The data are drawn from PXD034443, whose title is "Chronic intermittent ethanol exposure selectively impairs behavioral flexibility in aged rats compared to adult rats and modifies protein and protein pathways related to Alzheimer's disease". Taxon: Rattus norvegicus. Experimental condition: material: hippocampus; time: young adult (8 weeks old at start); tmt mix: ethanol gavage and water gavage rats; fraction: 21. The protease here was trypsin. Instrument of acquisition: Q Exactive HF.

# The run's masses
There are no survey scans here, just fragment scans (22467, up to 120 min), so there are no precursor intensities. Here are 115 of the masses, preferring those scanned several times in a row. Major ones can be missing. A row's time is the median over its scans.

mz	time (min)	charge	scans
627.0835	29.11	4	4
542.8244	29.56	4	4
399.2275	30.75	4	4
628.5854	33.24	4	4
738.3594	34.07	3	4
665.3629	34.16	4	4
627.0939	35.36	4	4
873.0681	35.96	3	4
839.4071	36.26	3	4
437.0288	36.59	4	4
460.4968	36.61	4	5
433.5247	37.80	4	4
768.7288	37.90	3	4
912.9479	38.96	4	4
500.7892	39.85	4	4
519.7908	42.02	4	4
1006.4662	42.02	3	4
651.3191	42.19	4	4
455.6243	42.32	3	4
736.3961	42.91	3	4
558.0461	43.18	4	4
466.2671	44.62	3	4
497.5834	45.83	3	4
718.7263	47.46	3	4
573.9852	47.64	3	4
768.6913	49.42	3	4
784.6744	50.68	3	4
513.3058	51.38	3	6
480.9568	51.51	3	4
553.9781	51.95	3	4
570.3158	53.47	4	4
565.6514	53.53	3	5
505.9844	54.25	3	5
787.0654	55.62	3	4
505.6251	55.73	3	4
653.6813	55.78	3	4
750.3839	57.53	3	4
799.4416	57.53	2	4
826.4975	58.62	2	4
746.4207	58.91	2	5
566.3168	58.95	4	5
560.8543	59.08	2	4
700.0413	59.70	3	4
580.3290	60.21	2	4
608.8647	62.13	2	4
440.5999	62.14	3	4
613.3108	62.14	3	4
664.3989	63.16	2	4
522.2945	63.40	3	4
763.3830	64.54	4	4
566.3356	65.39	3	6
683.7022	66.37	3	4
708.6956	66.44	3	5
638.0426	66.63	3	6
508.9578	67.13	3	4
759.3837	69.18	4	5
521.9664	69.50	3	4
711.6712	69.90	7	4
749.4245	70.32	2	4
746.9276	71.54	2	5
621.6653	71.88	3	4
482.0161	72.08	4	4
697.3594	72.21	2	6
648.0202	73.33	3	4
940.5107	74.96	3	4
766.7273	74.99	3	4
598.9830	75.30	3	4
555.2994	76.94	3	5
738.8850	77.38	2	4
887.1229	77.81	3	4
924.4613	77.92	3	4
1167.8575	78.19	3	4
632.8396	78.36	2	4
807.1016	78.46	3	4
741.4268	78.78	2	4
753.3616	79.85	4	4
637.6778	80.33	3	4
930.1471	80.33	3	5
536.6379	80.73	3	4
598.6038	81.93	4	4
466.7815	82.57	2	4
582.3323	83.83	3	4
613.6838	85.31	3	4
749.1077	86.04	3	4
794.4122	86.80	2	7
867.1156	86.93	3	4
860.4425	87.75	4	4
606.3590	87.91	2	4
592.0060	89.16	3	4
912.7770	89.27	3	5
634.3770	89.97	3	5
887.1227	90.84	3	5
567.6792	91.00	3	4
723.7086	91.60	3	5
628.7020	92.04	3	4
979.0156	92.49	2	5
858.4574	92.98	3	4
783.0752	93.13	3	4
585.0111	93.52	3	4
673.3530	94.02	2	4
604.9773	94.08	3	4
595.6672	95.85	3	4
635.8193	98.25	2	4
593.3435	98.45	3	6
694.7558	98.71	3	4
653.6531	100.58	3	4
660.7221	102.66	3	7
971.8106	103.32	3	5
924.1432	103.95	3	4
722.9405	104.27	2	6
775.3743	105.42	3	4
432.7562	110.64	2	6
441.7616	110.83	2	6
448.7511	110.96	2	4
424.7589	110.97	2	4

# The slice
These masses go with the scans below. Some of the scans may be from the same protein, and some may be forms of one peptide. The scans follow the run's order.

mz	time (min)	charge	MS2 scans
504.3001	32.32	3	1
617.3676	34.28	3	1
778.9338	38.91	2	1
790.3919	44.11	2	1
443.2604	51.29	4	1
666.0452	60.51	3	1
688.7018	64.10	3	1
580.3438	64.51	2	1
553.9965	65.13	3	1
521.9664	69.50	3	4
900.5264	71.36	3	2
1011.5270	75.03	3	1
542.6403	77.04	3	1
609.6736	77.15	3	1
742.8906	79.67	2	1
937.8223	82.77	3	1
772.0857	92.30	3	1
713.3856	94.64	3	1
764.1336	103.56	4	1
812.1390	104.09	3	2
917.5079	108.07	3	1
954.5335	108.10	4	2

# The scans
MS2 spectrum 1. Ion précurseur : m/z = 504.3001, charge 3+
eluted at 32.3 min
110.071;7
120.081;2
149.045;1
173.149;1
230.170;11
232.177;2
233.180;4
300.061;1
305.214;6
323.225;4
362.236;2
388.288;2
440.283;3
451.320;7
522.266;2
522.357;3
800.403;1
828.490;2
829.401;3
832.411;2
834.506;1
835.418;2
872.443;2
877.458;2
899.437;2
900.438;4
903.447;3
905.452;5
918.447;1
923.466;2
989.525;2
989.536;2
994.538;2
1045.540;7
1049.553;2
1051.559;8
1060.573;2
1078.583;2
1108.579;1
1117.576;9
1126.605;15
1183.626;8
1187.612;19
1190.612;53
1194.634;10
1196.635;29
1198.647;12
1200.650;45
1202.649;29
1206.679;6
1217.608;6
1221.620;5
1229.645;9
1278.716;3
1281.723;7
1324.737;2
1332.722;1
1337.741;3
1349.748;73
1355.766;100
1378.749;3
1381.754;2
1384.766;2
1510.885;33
Rank 1: unknown

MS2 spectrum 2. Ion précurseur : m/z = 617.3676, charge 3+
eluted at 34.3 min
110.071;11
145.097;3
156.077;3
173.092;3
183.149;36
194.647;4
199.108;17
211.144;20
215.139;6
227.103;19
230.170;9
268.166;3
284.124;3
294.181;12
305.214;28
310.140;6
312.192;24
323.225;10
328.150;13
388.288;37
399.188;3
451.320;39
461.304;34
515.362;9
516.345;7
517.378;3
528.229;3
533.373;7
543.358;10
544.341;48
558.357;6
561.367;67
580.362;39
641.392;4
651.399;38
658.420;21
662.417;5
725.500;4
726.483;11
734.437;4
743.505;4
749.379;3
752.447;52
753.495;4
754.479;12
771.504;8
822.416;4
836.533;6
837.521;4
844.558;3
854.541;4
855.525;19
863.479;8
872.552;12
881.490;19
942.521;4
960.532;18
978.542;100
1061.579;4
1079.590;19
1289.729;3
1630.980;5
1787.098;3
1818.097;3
Rank 1: QK(+304.21)PITPETAEK(+304.21) (0.99)
Source protein: Cell division control protein 42 homolog (Cdc42, Q8CFN2)
Matched peaks: 145.097 -> int. TA-CO, 173.092 -> int. TA, 183.149 -> int. PI-CO, 199.108 -> int. TP, 211.144 -> int. PI, 215.139 -> int. IT, 227.103 -> int. PE, 294.181 -> int. PIT-H2O, 305.214 -> tag ion, 310.140 -> int. TPE-H2O, 312.192 -> int. PIT, 328.150 -> int. TPE, 399.188 -> int. PETA, 451.320 -> y1, 528.229 -> int. PETAE, 533.373 -> a2, 543.358 -> b2-H2O, 544.341 -> b2-NH3, 561.367 -> b2, 580.362 -> y2, 641.392 -> b3-NH3, 651.399 -> y3, 658.420 -> b3, 734.437 -> y4-H2O, 743.505 -> a4, 752.447 -> y4, 753.495 -> b4-H2O, 754.479 -> b4-NH3, 771.504 -> b4, 844.558 -> a5, 854.541 -> b5-H2O, 855.525 -> b5-NH3, 863.479 -> y5-H2O, 872.552 -> b5, 881.490 -> y5, 960.532 -> y6-H2O, 978.542 -> y6, 1061.579 -> y7-H2O, 1079.590 -> y7, 1289.729 -> y9

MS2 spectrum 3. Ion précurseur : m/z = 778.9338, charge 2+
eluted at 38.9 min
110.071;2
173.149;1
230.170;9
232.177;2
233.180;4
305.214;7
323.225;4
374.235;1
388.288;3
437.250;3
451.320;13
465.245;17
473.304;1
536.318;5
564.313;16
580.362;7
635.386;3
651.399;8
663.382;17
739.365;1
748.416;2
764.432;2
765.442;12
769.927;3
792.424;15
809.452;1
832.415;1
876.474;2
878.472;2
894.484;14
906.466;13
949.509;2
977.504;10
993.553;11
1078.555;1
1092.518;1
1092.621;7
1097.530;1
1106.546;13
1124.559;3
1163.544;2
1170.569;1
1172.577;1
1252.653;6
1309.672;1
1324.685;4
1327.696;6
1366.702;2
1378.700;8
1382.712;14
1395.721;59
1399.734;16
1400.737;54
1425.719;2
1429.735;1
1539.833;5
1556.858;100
Rank 1: (+304.21)-C(+57.02)VVENAEK(+304.21) (0.99)
Source protein: Sodium-dependent neutral amino acid transporter SLC6A17 (Slc6a17, P31662)
Matched peaks: 305.214 -> tag ion, 437.250 -> a1, 451.320 -> y1, 465.245 -> b1, 536.318 -> a2, 564.313 -> b2, 580.362 -> y2, 635.386 -> a3, 651.399 -> y3, 663.382 -> b3, 748.416 -> y4-NH3, 764.432 -> a4, 765.442 -> y4, 769.927 -> precursor-H2O 2+, 792.424 -> b4, 876.474 -> y5-H2O, 878.472 -> a5, 894.484 -> y5, 906.466 -> b5, 949.509 -> a6, 977.504 -> b6, 993.553 -> y6, 1078.555 -> a7, 1092.621 -> y7, 1106.546 -> b7, 1556.858 -> precursor

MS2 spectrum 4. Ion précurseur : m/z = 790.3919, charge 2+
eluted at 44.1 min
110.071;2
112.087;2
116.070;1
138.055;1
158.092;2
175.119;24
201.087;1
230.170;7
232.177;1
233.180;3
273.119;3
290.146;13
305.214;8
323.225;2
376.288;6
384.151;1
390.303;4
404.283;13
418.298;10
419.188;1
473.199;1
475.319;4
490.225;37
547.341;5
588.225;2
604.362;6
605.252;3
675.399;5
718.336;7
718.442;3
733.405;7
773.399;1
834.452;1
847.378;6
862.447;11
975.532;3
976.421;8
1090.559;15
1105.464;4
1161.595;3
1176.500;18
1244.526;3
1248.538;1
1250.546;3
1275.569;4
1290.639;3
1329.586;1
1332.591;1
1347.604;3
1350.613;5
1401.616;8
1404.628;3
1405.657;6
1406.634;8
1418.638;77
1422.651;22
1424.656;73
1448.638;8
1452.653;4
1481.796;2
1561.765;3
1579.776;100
Rank 1: (+304.21)-VAEEELDAEDR (0.99)
Source protein: Sodium-dependent neutral amino acid transporter SLC6A17 (Slc6a17, P31662)
Matched peaks: 112.087 -> imm(R-NH3), 158.092 -> y1-NH3, 175.119 -> y1, 273.119 -> y2-NH3, 290.146 -> y2, 305.214 -> tag ion, 376.288 -> a1, 404.283 -> b1, 419.188 -> y3, 473.199 -> y4-NH3, 475.319 -> b2, 490.225 -> y4, 588.225 -> y5-NH3, 604.362 -> b3, 605.252 -> y5, 718.336 -> y6, 733.405 -> b4, 834.452 -> a5, 847.378 -> y7, 862.447 -> b5, 975.532 -> b6, 976.421 -> y8, 1090.559 -> b7, 1105.464 -> y9, 1161.595 -> b8, 1176.500 -> y10, 1290.639 -> b9, 1405.657 -> b10, 1579.776 -> precursor

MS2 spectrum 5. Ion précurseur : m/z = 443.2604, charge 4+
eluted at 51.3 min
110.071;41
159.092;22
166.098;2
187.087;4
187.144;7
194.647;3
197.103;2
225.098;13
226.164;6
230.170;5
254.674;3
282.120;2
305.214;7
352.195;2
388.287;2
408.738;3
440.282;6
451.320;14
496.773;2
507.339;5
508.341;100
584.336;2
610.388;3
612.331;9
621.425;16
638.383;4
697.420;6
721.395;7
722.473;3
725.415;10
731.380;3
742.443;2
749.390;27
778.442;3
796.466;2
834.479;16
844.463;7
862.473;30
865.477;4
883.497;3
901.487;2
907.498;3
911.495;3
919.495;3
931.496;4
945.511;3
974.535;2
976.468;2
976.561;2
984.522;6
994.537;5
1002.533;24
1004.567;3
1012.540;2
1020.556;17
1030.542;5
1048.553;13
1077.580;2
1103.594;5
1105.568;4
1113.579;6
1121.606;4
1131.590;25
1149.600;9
Rank 1: (+304.21)-HSGYLWTIGK(+304.21) (0.99)
Source protein: Calcium-dependent secretion activator 1 (Cadps, Q62717)
Matched peaks: 110.071 -> imm(H), 159.092 -> imm(W), 226.164 -> y1 2+, 254.674 -> y2 2+, 305.214 -> tag ion, 451.320 -> y1, 508.341 -> y2, 584.336 -> y7-NH3 2+, 621.425 -> y3, 721.395 -> a4, 722.473 -> y4, 731.380 -> b4-H2O, 749.390 -> b4, 834.479 -> a5, 844.463 -> b5-H2O, 862.473 -> b5, 1020.556 -> a6, 1030.542 -> b6-H2O, 1048.553 -> b6, 1121.606 -> a7, 1131.590 -> b7-H2O, 1149.600 -> b7

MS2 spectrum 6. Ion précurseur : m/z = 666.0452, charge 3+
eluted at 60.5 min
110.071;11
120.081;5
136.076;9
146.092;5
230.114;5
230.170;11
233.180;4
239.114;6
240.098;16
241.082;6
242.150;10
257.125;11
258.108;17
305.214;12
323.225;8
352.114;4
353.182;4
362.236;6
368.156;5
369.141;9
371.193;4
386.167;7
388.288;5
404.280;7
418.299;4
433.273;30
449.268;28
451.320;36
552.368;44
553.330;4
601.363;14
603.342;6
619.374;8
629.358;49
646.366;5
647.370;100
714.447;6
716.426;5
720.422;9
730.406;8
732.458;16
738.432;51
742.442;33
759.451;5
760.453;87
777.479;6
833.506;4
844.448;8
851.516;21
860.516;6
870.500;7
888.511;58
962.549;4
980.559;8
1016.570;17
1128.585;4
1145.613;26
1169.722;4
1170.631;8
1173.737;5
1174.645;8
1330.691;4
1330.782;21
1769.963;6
Rank 1: (+304.21)-GSPTLQQELADTK(+304.21) (0.99)
Source protein: Bridge-like lipid transfer protein family member 3A (Bltp3a, A0A8I5ZTR4)
Matched peaks: 230.114 -> int. QE-CO, 240.098 -> int. QE-H2O, 242.150 -> int. LQ, 257.125 -> int. QQ, 258.108 -> int. QE, 305.214 -> tag ion, 353.182 -> int. QEL-H2O, 362.236 -> b1, 368.156 -> int. QQE-H2O, 371.193 -> int. QEL, 386.167 -> int. QQE, 449.268 -> b2, 451.320 -> y1, 552.368 -> y2, 619.374 -> a4, 629.358 -> b4-H2O, 647.370 -> b4, 720.422 -> y4-H2O, 732.458 -> a5, 738.432 -> y4, 742.442 -> b5-H2O, 760.453 -> b5, 833.506 -> y5-H2O, 851.516 -> y5, 860.516 -> a6, 870.500 -> b6-H2O, 888.511 -> b6, 962.549 -> y6-H2O, 980.559 -> y6, 1016.570 -> b7, 1128.585 -> b8-NH3, 1145.613 -> b8

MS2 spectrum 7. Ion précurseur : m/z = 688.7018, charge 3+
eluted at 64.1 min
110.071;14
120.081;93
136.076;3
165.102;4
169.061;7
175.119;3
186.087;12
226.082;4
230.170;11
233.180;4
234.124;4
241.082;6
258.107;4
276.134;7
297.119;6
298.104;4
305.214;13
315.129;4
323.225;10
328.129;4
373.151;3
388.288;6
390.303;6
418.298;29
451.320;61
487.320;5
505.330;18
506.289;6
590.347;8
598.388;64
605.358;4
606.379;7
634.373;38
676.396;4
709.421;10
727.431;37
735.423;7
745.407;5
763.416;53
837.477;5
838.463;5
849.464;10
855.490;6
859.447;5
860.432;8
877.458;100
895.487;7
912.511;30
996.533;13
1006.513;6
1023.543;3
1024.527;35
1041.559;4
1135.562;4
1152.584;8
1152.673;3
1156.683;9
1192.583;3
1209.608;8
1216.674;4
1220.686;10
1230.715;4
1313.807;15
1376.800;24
Rank 1: (+304.21)-LSEENFQGQEFK(+304.21) (0.99)
Source protein: Methionine synthase (Mtr, Q9Z2Q4)
Matched peaks: 120.081 -> imm(F), 186.087 -> int. QG, 258.107 -> int. QE, 276.134 -> int. FQ, 297.119 -> int. GQE-H2O, 305.214 -> tag ion, 315.129 -> int. GQE, 390.303 -> a1, 418.298 -> b1, 451.320 -> y1, 487.320 -> b2-H2O, 505.330 -> b2, 598.388 -> y2, 606.379 -> a3, 634.373 -> b3, 709.421 -> y3-H2O, 727.431 -> y3, 735.423 -> a4, 745.407 -> b4-H2O, 763.416 -> b4, 837.477 -> y4-H2O, 838.463 -> y4-NH3, 849.464 -> a5, 855.490 -> y4, 859.447 -> b5-H2O, 860.432 -> b5-NH3, 877.458 -> b5, 895.487 -> y5-NH3, 912.511 -> y5, 996.533 -> a6, 1006.513 -> b6-H2O, 1023.543 -> y6-NH3, 1024.527 -> b6, 1135.562 -> b7-NH3, 1152.584 -> b7, 1192.583 -> b8-NH3, 1209.608 -> b8

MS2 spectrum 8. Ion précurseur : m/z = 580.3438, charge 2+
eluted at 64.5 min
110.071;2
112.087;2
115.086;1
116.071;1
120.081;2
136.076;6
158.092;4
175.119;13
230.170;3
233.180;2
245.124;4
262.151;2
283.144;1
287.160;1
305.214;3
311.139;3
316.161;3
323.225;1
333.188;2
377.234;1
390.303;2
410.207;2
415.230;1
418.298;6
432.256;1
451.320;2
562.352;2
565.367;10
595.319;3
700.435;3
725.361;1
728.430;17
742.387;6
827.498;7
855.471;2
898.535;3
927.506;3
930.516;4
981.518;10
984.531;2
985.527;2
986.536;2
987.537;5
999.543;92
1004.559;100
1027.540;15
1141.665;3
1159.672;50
Rank 1: (+304.21)-LFYVASR (0.99)
Source protein: Solute carrier family 7 member 11 (Slc7a11, A0ABK0LY33)
Matched peaks: 112.087 -> imm(R-NH3), 120.081 -> imm(F), 136.076 -> imm(Y), 158.092 -> y1-NH3, 175.119 -> y1, 245.124 -> y2-NH3, 262.151 -> y2, 305.214 -> tag ion, 316.161 -> y3-NH3, 333.188 -> y3, 390.303 -> a1, 410.207 -> int. FYV, 415.230 -> y4-NH3, 418.298 -> b1, 432.256 -> y4, 565.367 -> b2, 595.319 -> y5, 700.435 -> a3, 725.361 -> y6-NH3, 728.430 -> b3, 742.387 -> y6, 827.498 -> b4, 898.535 -> b5, 1159.672 -> precursor

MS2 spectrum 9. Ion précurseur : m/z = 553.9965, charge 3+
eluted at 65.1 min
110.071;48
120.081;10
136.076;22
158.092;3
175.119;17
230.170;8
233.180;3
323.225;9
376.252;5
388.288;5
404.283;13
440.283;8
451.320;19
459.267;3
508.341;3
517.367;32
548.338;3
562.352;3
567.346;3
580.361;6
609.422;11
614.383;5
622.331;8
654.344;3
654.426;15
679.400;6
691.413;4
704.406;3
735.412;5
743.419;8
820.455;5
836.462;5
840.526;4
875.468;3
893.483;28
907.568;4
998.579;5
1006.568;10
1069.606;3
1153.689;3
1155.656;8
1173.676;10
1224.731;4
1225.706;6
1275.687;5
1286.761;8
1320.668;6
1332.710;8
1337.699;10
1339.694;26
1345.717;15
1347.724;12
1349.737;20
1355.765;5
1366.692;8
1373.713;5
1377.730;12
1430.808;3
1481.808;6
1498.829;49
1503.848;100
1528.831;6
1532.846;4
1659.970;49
Rank 1: (+304.21)-MAALAYNLGK(+304.21) (0.75)
Source protein: N-acetylneuraminate (7)9-O-acetyltransferase (Casd1, M0R6Q0), if the peptide is right
Matched peaks: 136.076 -> imm(Y), 451.320 -> y1, 508.341 -> y2, 691.413 -> b4, 1153.689 -> y8, 1224.731 -> y9, 1659.970 -> precursor

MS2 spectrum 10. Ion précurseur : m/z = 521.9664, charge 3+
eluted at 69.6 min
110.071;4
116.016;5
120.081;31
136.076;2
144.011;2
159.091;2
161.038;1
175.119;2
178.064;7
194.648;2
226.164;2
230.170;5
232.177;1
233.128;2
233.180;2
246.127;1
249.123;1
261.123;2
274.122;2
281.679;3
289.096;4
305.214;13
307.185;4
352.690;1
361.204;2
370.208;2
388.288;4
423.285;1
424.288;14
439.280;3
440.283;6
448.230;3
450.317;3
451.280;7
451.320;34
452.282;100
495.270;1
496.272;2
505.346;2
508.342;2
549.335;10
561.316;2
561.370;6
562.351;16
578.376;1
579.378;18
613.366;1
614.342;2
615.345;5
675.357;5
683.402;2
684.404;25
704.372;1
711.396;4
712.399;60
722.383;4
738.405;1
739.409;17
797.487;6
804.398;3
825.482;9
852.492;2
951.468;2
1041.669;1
Rank 1: (+304.21)-FPYLC(+57.02)QK(+304.21) (0.99)
Source protein: Sodium-dependent neutral amino acid transporter SLC6A17 (Slc6a17, P31662) (or a close relative)
Matched peaks: 120.081 -> imm(F), 136.076 -> imm(Y), 226.164 -> y1 2+, 233.128 -> int. PY-CO, 246.127 -> int. LC(+57.02)-CO, 261.123 -> int. PY, 274.122 -> int. LC(+57.02), 281.679 -> y2-NH3 2+, 289.096 -> int. C(+57.02)Q, 305.214 -> tag ion, 370.208 -> y3 2+, 424.288 -> a1, 451.320 -> y1, 452.282 -> b1, 549.335 -> b2, 561.370 -> y2-H2O, 562.351 -> y2-NH3, 579.378 -> y2, 684.404 -> a3, 712.399 -> b3, 722.383 -> y3-NH3, 739.409 -> y3, 797.487 -> a4, 825.482 -> b4, 852.492 -> y4
Likely co-fragmented peptide: (+304.21)-FYFENLWSR [z=3] - 175.119 -> y1, 448.230 -> y3, 561.316 -> y4, 615.345 -> b2, 675.357 -> y5, 804.398 -> y6, 951.468 -> y7

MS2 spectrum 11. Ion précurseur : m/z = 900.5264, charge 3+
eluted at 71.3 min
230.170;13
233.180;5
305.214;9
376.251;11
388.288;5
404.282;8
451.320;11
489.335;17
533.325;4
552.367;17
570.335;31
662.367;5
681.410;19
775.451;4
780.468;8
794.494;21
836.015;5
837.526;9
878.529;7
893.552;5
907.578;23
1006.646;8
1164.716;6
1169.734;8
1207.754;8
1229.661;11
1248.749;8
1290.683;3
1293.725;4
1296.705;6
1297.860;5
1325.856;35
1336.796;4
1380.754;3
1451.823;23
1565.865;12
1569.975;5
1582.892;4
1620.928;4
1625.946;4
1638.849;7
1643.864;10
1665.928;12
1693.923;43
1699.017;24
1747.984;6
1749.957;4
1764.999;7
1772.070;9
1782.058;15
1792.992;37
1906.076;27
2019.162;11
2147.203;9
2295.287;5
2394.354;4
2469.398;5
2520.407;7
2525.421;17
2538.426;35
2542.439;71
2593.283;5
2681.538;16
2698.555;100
Rank 1: (+304.21)-VEELK(+304.21)EDNQVLLETK(+304.21) (0.99)
Source protein: Coiled coil domain containing 88A (Ccdc88a, A0ABK0LW68)
Matched peaks: 305.214 -> tag ion, 404.282 -> b1, 451.320 -> y1, 533.325 -> b2, 552.367 -> y2, 662.367 -> b3, 681.410 -> y3, 775.451 -> b4, 794.494 -> y4, 907.578 -> y5, 1006.646 -> y6, 1207.754 -> b5, 1248.749 -> y8, 1336.796 -> b6, 1451.823 -> b7, 1565.865 -> b8, 1665.928 -> a9, 1693.923 -> b9, 1764.999 -> a10, 1792.992 -> b10, 1906.076 -> b11, 2019.162 -> b12

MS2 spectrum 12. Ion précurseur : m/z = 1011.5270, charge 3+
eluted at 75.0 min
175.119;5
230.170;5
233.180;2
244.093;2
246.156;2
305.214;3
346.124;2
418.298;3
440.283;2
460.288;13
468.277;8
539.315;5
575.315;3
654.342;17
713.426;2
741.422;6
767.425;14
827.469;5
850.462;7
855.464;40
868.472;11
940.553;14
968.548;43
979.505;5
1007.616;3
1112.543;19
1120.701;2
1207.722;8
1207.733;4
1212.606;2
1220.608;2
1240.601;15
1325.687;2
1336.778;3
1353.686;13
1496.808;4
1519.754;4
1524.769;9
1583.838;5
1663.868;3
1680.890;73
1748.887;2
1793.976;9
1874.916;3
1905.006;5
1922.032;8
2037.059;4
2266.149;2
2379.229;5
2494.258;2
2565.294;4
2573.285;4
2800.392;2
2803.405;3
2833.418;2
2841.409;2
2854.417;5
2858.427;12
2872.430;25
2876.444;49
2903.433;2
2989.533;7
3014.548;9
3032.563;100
Rank 1: unassigned

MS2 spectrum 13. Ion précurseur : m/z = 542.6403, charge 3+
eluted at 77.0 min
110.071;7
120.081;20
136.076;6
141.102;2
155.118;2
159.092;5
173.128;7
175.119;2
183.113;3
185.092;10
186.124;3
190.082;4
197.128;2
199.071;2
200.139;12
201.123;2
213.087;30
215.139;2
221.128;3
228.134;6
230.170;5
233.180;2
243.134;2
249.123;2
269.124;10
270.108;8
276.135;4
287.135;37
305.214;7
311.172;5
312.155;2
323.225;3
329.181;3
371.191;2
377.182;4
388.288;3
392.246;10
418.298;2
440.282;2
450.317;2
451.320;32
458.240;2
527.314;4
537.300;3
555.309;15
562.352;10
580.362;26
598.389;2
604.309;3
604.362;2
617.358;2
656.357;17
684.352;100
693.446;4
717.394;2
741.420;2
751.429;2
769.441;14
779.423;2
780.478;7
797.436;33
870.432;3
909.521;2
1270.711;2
Rank 1: NLTFQLESLEK(+304.21) (0.99)
Source protein: Coiled coil domain containing 88A (Ccdc88a, A0ABK0LW68)
Matched peaks: 120.081 -> imm(F), 200.139 -> a2, 228.134 -> b2, 305.214 -> tag ion, 311.172 -> b3-H2O, 312.155 -> b3-NH3, 329.181 -> b3, 371.191 -> int. QLE, 377.182 -> int. TFQ, 451.320 -> y1, 458.240 -> b4-H2O, 562.352 -> y2-H2O, 580.362 -> y2, 604.309 -> b5, 693.446 -> y3, 717.394 -> b6, 780.478 -> y4, 909.521 -> y5

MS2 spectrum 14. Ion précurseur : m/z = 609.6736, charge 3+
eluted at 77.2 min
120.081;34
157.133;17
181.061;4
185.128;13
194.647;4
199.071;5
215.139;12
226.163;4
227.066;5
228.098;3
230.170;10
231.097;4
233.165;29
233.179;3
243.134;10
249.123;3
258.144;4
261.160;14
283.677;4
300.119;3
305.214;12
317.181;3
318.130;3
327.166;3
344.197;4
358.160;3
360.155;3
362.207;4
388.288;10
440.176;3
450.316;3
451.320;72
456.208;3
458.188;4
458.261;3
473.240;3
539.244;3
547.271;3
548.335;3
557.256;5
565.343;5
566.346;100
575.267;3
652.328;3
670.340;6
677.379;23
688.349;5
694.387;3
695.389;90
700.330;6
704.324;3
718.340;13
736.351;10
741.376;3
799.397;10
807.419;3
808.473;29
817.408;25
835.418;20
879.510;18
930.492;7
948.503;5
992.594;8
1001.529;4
Rank 1: LFTESTGVLALEDK(+304.21) (0.99)
Source protein: Calcium-dependent secretion activator 1 (Cadps, Q62717)
Matched peaks: 120.081 -> imm(F), 157.133 -> int. LA-CO, 185.128 -> int. LA, 215.139 -> int. LE-CO, 226.163 -> y1 2+, 231.097 -> int. TE, 233.165 -> a2, 243.134 -> int. LE, 249.123 -> int. FT, 258.144 -> int. TGV, 261.160 -> b2, 283.677 -> y2 2+, 300.119 -> int. TES-H2O, 305.214 -> tag ion, 318.130 -> int. TES, 344.197 -> b3-H2O, 358.160 -> int. LED, 362.207 -> b3, 451.320 -> y1, 473.240 -> b4-H2O, 548.335 -> y2-H2O, 566.346 -> y2, 677.379 -> y3-H2O, 695.389 -> y3, 718.340 -> b7-H2O, 736.351 -> b7, 807.419 -> a8, 808.473 -> y4, 817.408 -> b8-H2O, 835.418 -> b8, 879.510 -> y5, 930.492 -> b9-H2O, 948.503 -> b9, 992.594 -> y6, 1001.529 -> b10-H2O

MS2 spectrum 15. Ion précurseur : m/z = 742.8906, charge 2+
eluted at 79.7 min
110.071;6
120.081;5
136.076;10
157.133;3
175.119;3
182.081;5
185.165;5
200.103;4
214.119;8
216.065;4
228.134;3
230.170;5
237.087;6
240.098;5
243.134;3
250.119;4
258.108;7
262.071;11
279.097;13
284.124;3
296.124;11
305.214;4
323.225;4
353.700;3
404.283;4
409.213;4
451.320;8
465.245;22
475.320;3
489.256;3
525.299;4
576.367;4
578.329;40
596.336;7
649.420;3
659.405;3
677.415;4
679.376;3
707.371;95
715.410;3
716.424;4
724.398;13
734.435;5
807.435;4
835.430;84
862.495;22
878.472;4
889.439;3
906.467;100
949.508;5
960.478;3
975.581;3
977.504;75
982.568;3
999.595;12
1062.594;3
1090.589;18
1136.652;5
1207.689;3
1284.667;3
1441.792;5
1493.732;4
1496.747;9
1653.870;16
Rank 1: (+304.21)-C(+57.02)LEQAALVNY (0.99)
Source protein: Calcium-dependent secretion activator 1 (Cadps, Q62717)
Matched peaks: 136.076 -> imm(Y), 182.081 -> y1, 200.103 -> int. QA, 214.119 -> int. VN, 240.098 -> int. EQ-H2O, 243.134 -> int. LE, 258.108 -> int. EQ, 279.097 -> y2-NH3, 296.124 -> y2, 305.214 -> tag ion, 465.245 -> b1, 578.329 -> b2, 679.376 -> a3, 707.371 -> b3, 807.435 -> a4, 835.430 -> b4, 878.472 -> a5, 889.439 -> b5-NH3, 906.467 -> b5, 949.508 -> a6, 960.478 -> b6-NH3, 977.504 -> b6, 1062.594 -> a7, 1090.589 -> b7

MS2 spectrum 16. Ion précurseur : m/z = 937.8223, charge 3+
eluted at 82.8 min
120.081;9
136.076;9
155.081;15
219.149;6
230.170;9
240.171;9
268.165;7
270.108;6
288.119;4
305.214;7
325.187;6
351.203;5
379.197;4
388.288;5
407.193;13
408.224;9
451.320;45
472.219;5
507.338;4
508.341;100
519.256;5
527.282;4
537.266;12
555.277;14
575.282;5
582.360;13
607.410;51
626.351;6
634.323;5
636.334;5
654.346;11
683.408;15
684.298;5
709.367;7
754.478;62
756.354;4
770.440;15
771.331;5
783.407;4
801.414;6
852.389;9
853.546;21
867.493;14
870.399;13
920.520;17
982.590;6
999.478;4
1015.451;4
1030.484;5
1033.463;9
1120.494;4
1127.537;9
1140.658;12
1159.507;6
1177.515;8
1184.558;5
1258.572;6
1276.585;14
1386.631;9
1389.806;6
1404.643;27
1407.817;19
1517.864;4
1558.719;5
Rank 1: YGGPPPDSVYSGVQPGIGTEVFVGK(+304.21) (0.99)
Source protein: Heterogeneous nuclear ribonucleoprotein Q (Hnrnpr, Q566E4)
Matched peaks: 120.081 -> imm(F), 136.076 -> imm(Y), 155.081 -> int. GP, 268.165 -> int. PGI, 270.108 -> int. GTE-H2O, 288.119 -> int. GTE, 305.214 -> tag ion, 325.187 -> int. VQP, 407.193 -> int. PPPD, 451.320 -> y1, 472.219 -> b5, 508.341 -> y2, 555.277 -> int. PGIGTE, 607.410 -> y3, 684.298 -> b7, 754.478 -> y4, 771.331 -> b8, 852.389 -> b9-H2O, 853.546 -> y5, 870.399 -> b9, 982.590 -> y6, 1015.451 -> b10-H2O, 1033.463 -> b10, 1120.494 -> b11, 1140.658 -> y8, 1159.507 -> b12-H2O, 1177.515 -> b12, 1258.572 -> b13-H2O, 1276.585 -> b13, 1386.631 -> b14-H2O, 1389.806 -> y11-H2O, 1404.643 -> b14, 1407.817 -> y11, 1517.864 -> y12-H2O, 1558.719 -> b16

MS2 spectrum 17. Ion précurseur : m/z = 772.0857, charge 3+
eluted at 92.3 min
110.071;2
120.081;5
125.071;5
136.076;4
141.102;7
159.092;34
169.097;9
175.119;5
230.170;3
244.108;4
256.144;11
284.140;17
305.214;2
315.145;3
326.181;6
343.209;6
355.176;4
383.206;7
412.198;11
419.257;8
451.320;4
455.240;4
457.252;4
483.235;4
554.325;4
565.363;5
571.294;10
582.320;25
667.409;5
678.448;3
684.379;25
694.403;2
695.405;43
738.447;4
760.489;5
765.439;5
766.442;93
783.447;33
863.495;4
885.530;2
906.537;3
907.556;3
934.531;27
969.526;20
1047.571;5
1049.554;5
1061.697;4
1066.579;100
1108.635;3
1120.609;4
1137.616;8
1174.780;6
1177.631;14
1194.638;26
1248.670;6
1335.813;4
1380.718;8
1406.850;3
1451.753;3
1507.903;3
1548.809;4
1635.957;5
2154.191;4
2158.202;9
Rank 1: (+304.21)-NYLAPAWGAPWVINNPAR (0.99)
Source protein: BTB/POZ domain-containing protein 17 (Btbd17, A6HKJ0)
Matched peaks: 136.076 -> imm(Y), 141.102 -> int. AP-CO, 159.092 -> imm(W), 169.097 -> int. AP, 175.119 -> y1, 244.108 -> int. WG, 256.144 -> int. PW-CO, 284.140 -> int. PW, 305.214 -> tag ion, 315.145 -> int. AWG, 326.181 -> y3-NH3, 343.209 -> y3, 355.176 -> int. PAW, 383.206 -> int. PWV, 412.198 -> int. PAWG, 419.257 -> b1, 457.252 -> y4, 483.235 -> int. PAWGA, 554.325 -> a2, 571.294 -> y5, 582.320 -> b2, 667.409 -> a3, 684.379 -> y6, 695.405 -> b3, 738.447 -> a4, 766.442 -> b4, 783.447 -> y7, 863.495 -> b5, 906.537 -> a6, 934.531 -> b6, 969.526 -> y8, 1049.554 -> y9-NH3, 1066.579 -> y9, 1120.609 -> b7, 1137.616 -> y10, 1177.631 -> b8, 1194.638 -> y11, 1248.670 -> b9, 1380.718 -> y12, 1451.753 -> y13, 1548.809 -> y14

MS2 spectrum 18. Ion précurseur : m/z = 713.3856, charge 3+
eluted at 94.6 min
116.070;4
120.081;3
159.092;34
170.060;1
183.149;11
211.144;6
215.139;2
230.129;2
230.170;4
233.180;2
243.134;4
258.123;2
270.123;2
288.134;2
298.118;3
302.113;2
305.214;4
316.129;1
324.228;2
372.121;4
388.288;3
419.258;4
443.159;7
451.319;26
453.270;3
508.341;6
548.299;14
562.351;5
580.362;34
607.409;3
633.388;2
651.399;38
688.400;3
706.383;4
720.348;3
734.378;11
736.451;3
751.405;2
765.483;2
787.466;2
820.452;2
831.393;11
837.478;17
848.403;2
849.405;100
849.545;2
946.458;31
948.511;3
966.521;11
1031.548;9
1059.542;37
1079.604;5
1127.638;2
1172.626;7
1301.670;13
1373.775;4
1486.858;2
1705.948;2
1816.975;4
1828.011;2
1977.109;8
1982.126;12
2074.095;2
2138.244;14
Rank 1: (+304.21)-NEWDPIIEWAEK(+304.21) (0.99)
Source protein: ATP synthase mitochondrial F1 complex assembly factor 2 (Atpaf2, A0ABK0LH14)
Matched peaks: 159.092 -> imm(W), 183.149 -> int. PI-CO, 211.144 -> int. PI, 215.139 -> int. IE-CO, 230.129 -> int. WA-CO, 243.134 -> int. IE, 258.123 -> int. WA, 288.134 -> int. EW-CO, 298.118 -> int. EW-H2O, 302.113 -> int. WD, 305.214 -> tag ion, 316.129 -> int. EW, 324.228 -> int. PII, 419.258 -> b1, 451.319 -> y1, 453.270 -> int. PIIE, 548.299 -> b2, 562.351 -> y2-H2O, 580.362 -> y2, 633.388 -> y3-H2O, 651.399 -> y3, 706.383 -> a3, 734.378 -> b3, 820.452 -> y4-NH3, 831.393 -> b4-H2O, 837.478 -> y4, 849.405 -> b4, 946.458 -> b5, 948.511 -> y5-H2O, 966.521 -> y5, 1031.548 -> a6, 1059.542 -> b6, 1079.604 -> y6, 1172.626 -> b7, 1301.670 -> b8

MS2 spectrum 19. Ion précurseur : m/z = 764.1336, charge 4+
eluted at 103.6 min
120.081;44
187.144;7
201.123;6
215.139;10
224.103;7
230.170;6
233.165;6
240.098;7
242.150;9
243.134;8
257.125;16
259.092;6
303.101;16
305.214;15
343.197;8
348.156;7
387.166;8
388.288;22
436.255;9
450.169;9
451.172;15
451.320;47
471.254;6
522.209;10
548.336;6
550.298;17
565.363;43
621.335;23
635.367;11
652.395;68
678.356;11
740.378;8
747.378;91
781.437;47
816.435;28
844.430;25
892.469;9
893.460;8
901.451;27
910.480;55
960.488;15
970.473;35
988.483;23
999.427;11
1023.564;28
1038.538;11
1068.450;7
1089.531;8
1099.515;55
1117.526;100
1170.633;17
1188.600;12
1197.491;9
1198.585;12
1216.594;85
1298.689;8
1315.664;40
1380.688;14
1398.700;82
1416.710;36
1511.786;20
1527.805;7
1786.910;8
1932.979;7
Rank 1: (+304.21)-MNAGS(+79.97)PGSEVVTLQQFLEESNK(+304.21) (0.98)
Source protein: Coiled coil domain containing 88A (Ccdc88a, A0ABK0LW68)
Matched peaks: 120.081 -> imm(F), 187.144 -> int. TL-CO, 201.123 -> int. VT, 215.139 -> int. TL, 242.150 -> int. LQ, 243.134 -> int. LE, 257.125 -> int. QQ, 259.092 -> int. EE, 305.214 -> tag ion, 343.197 -> int. TLQ, 436.255 -> b1, 451.320 -> y1, 471.254 -> int. TLQQ, 548.336 -> y2-NH3, 550.298 -> b2, 565.363 -> y2, 621.335 -> b3, 635.367 -> y3-NH3, 652.395 -> y3, 678.356 -> b4, 747.378 -> b5-H3PO4, 781.437 -> y4, 844.430 -> b6-H3PO4, 892.469 -> y5-H2O, 893.460 -> y5-NH3, 901.451 -> b7-H3PO4, 910.480 -> y5, 988.483 -> b8-H3PO4, 999.427 -> b7, 1023.564 -> y6, 1068.450 -> b8-H2O, 1117.526 -> b9-H3PO4, 1170.633 -> y7, 1197.491 -> b9-H2O, 1216.594 -> b10-H3PO4, 1298.689 -> y8, 1315.664 -> b11-H3PO4, 1416.710 -> b12-H3PO4, 1932.979 -> b16-H3PO4

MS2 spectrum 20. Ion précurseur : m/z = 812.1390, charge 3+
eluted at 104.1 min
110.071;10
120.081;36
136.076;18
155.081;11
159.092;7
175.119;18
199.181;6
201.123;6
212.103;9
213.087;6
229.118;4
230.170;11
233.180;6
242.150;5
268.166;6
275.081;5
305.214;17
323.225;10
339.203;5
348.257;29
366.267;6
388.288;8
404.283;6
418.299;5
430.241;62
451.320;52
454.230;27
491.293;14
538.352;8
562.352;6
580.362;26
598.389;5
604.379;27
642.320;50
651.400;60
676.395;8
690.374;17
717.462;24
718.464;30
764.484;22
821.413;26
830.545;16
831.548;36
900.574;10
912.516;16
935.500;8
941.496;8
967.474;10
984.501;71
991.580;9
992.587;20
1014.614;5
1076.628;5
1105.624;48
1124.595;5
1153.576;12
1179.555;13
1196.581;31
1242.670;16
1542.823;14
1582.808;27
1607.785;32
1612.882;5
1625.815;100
Rank 1: (+304.21)-WLLLC(+57.02)NPGLADLIAEK(+304.21) (0.99)
Source protein: Glycogen phosphorylase, liver form (Pygl, P09811)
Matched peaks: 159.092 -> imm(W), 242.150 -> int. GLA, 268.166 -> int. PGL, 305.214 -> tag ion, 339.203 -> int. PGLA, 451.320 -> y1, 454.230 -> int. PGLAD, 491.293 -> b1, 562.352 -> y2-H2O, 580.362 -> y2, 604.379 -> b2, 651.400 -> y3, 717.462 -> b3, 764.484 -> y4, 830.545 -> b4, 992.587 -> y6

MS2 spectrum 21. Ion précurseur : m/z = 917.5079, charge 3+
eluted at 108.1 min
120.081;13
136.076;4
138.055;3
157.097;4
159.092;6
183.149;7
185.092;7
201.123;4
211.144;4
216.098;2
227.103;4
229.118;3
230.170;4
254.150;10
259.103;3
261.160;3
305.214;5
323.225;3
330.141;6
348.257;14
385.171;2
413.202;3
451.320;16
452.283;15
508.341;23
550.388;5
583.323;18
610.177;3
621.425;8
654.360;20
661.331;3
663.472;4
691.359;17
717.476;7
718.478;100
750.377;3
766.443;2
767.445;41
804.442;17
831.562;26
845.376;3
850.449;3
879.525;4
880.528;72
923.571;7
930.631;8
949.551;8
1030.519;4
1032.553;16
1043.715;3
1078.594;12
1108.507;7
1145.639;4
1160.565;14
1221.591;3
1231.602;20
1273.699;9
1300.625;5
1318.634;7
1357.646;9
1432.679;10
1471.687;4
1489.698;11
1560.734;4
Rank 1: unknown

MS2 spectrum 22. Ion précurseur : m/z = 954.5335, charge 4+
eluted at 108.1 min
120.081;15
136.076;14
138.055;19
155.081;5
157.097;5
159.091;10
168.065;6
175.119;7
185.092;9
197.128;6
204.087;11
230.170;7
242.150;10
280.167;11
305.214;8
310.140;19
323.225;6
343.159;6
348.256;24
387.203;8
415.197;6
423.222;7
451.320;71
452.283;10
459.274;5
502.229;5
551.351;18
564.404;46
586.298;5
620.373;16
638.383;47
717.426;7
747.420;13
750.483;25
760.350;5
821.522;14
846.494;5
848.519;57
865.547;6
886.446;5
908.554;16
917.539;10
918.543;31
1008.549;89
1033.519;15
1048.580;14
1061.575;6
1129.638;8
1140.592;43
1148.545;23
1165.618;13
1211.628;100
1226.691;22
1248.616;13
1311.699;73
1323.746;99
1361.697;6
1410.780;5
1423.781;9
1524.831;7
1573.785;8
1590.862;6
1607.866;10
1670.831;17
Rank 1: (+304.21)-FVSPLC(+57.02)MAVLTTASIIQLGVSPPGYSAWIK(+304.21) (0.90)
Source protein: Sodium-dependent neutral amino acid transporter SLC6A17 (Slc6a17, P31662)
Matched peaks: 120.081 -> imm(F), 136.076 -> imm(Y), 159.091 -> imm(W), 305.214 -> tag ion, 415.197 -> int. PPGY, 451.320 -> y1, 452.283 -> b1, 502.229 -> int. PPGYS, 551.351 -> b2, 564.404 -> y2, 620.373 -> b3-H2O, 638.383 -> b3, 717.426 -> b4-H2O, 750.483 -> y3, 821.522 -> y4, 848.519 -> b5, 908.554 -> y5, 1008.549 -> b6

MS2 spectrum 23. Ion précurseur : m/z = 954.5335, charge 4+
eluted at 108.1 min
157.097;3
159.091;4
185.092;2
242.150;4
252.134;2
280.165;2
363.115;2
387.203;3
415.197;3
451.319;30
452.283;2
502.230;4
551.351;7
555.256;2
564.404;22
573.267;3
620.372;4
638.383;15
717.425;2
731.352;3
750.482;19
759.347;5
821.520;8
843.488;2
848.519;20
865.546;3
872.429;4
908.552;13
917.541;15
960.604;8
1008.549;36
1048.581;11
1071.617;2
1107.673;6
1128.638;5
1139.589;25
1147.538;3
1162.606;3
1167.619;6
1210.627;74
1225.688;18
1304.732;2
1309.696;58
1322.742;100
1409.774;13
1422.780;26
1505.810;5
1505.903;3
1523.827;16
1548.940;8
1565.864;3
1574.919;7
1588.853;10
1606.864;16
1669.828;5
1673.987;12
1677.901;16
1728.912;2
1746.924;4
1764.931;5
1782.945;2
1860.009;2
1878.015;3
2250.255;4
The same precursor as scan 22 and at about the same time. Recurring here: scan 22's b3, b5, b6, y1, y2, y3, y4 and y5.
Rank 1: (+304.21)-FVSPLC(+57.02)MAVLTTASIIQLGVSPPGYSAWIK(+304.21) (0.99)
Source protein: Sodium-dependent neutral amino acid transporter SLC6A17 (Slc6a17, P31662)
Matched peaks: 157.097 -> int. GV, 159.091 -> imm(W), 185.092 -> int. SP, 242.150 -> int. IQ, 252.134 -> int. PPG, 363.115 -> int. C(+57.02)MA, 415.197 -> int. PPGY, 451.319 -> y1, 452.283 -> b1, 502.230 -> int. PPGYS, 551.351 -> b2, 564.404 -> y2, 573.267 -> int. PPGYSA, 620.372 -> b3-H2O, 638.383 -> b3, 717.425 -> b4-H2O, 750.482 -> y3, 821.520 -> y4, 848.519 -> b5, 908.552 -> y5, 1008.549 -> b6, 1071.617 -> y6, 1128.638 -> y7, 1139.589 -> b7, 1210.627 -> b8, 1225.688 -> y8, 1304.732 -> y9-H2O, 1309.696 -> b9, 1322.742 -> y9, 1409.774 -> y10, 1422.780 -> b10, 1505.810 -> b11-H2O, 1523.827 -> b11, 1565.864 -> y12, 1606.864 -> b12-H2O, 1677.901 -> b13-H2O, 1764.931 -> b14-H2O, 1782.945 -> b14, 1878.015 -> b15-H2O, 2250.255 -> b18

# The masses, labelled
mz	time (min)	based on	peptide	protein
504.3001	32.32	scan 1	unassigned	-
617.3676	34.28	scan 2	QK(+304.21)PITPETAEK(+304.21)	Cdc42
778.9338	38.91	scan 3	(+304.21)-C(+57.02)VVENAEK(+304.21)	Slc6a17
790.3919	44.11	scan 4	(+304.21)-VAEEELDAEDR	Slc6a17
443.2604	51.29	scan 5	(+304.21)-HSGYLWTIGK(+304.21)	Cadps
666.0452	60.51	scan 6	(+304.21)-GSPTLQQELADTK(+304.21)	Bltp3a
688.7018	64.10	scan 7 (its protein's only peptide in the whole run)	(+304.21)-LSEENFQGQEFK(+304.21)	Mtr (rests on one peptide)
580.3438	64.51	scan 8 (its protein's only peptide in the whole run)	(+304.21)-LFYVASR	Slc7a11 (rests on one peptide)
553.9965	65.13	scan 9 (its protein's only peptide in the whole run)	(+304.21)-MAALAYNLGK(+304.21) (uncertain)	Casd1, if the peptide is right (rests on one peptide)
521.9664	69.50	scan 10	(+304.21)-FPYLC(+57.02)QK(+304.21)	Slc6a17 (or a close relative)
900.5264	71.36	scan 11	(+304.21)-VEELK(+304.21)EDNQVLLETK(+304.21)	Ccdc88a
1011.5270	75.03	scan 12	unassigned	-
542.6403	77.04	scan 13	NLTFQLESLEK(+304.21)	Ccdc88a
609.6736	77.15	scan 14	LFTESTGVLALEDK(+304.21)	Cadps
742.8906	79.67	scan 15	(+304.21)-C(+57.02)LEQAALVNY	Cadps
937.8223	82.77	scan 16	YGGPPPDSVYSGVQPGIGTEVFVGK(+304.21)	Hnrnpr
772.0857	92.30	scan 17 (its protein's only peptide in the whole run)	(+304.21)-NYLAPAWGAPWVINNPAR	Btbd17 (rests on one peptide)
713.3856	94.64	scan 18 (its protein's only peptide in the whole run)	(+304.21)-NEWDPIIEWAEK(+304.21)	Atpaf2 (rests on one peptide)
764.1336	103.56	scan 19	(+304.21)-MNAGS(+79.97)PGSEVVTLQQFLEESNK(+304.21)	Ccdc88a
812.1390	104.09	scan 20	(+304.21)-WLLLC(+57.02)NPGLADLIAEK(+304.21)	Pygl
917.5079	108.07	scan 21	unassigned	-
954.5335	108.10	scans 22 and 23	(+304.21)-FVSPLC(+57.02)MAVLTTASIIQLGVSPPGYSAWIK(+304.21)	Slc6a17

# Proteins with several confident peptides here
- Scans 3, 4, 10, 22 and 23: 4 peptides of Sodium-dependent neutral amino acid transporter SLC6A17 (Slc6a17, P31662). These scans cover residues 50-60, 86-92, 366-373 and 574-603 of its 727 residues. 1 of the peptides could also come from a close relative.
- Scans 5, 14 and 15: 3 peptides of Calcium-dependent secretion activator 1 (Cadps, Q62717). These scans cover residues 460-473, 522-531 and 839-848 of its 1289 residues.
- Scans 11, 13 and 19: 3 peptides of Coiled coil domain containing 88A (Ccdc88a, A0ABK0LW68). These scans cover residues 346-360, 684-694 and 1673-1694 of its 2016 residues.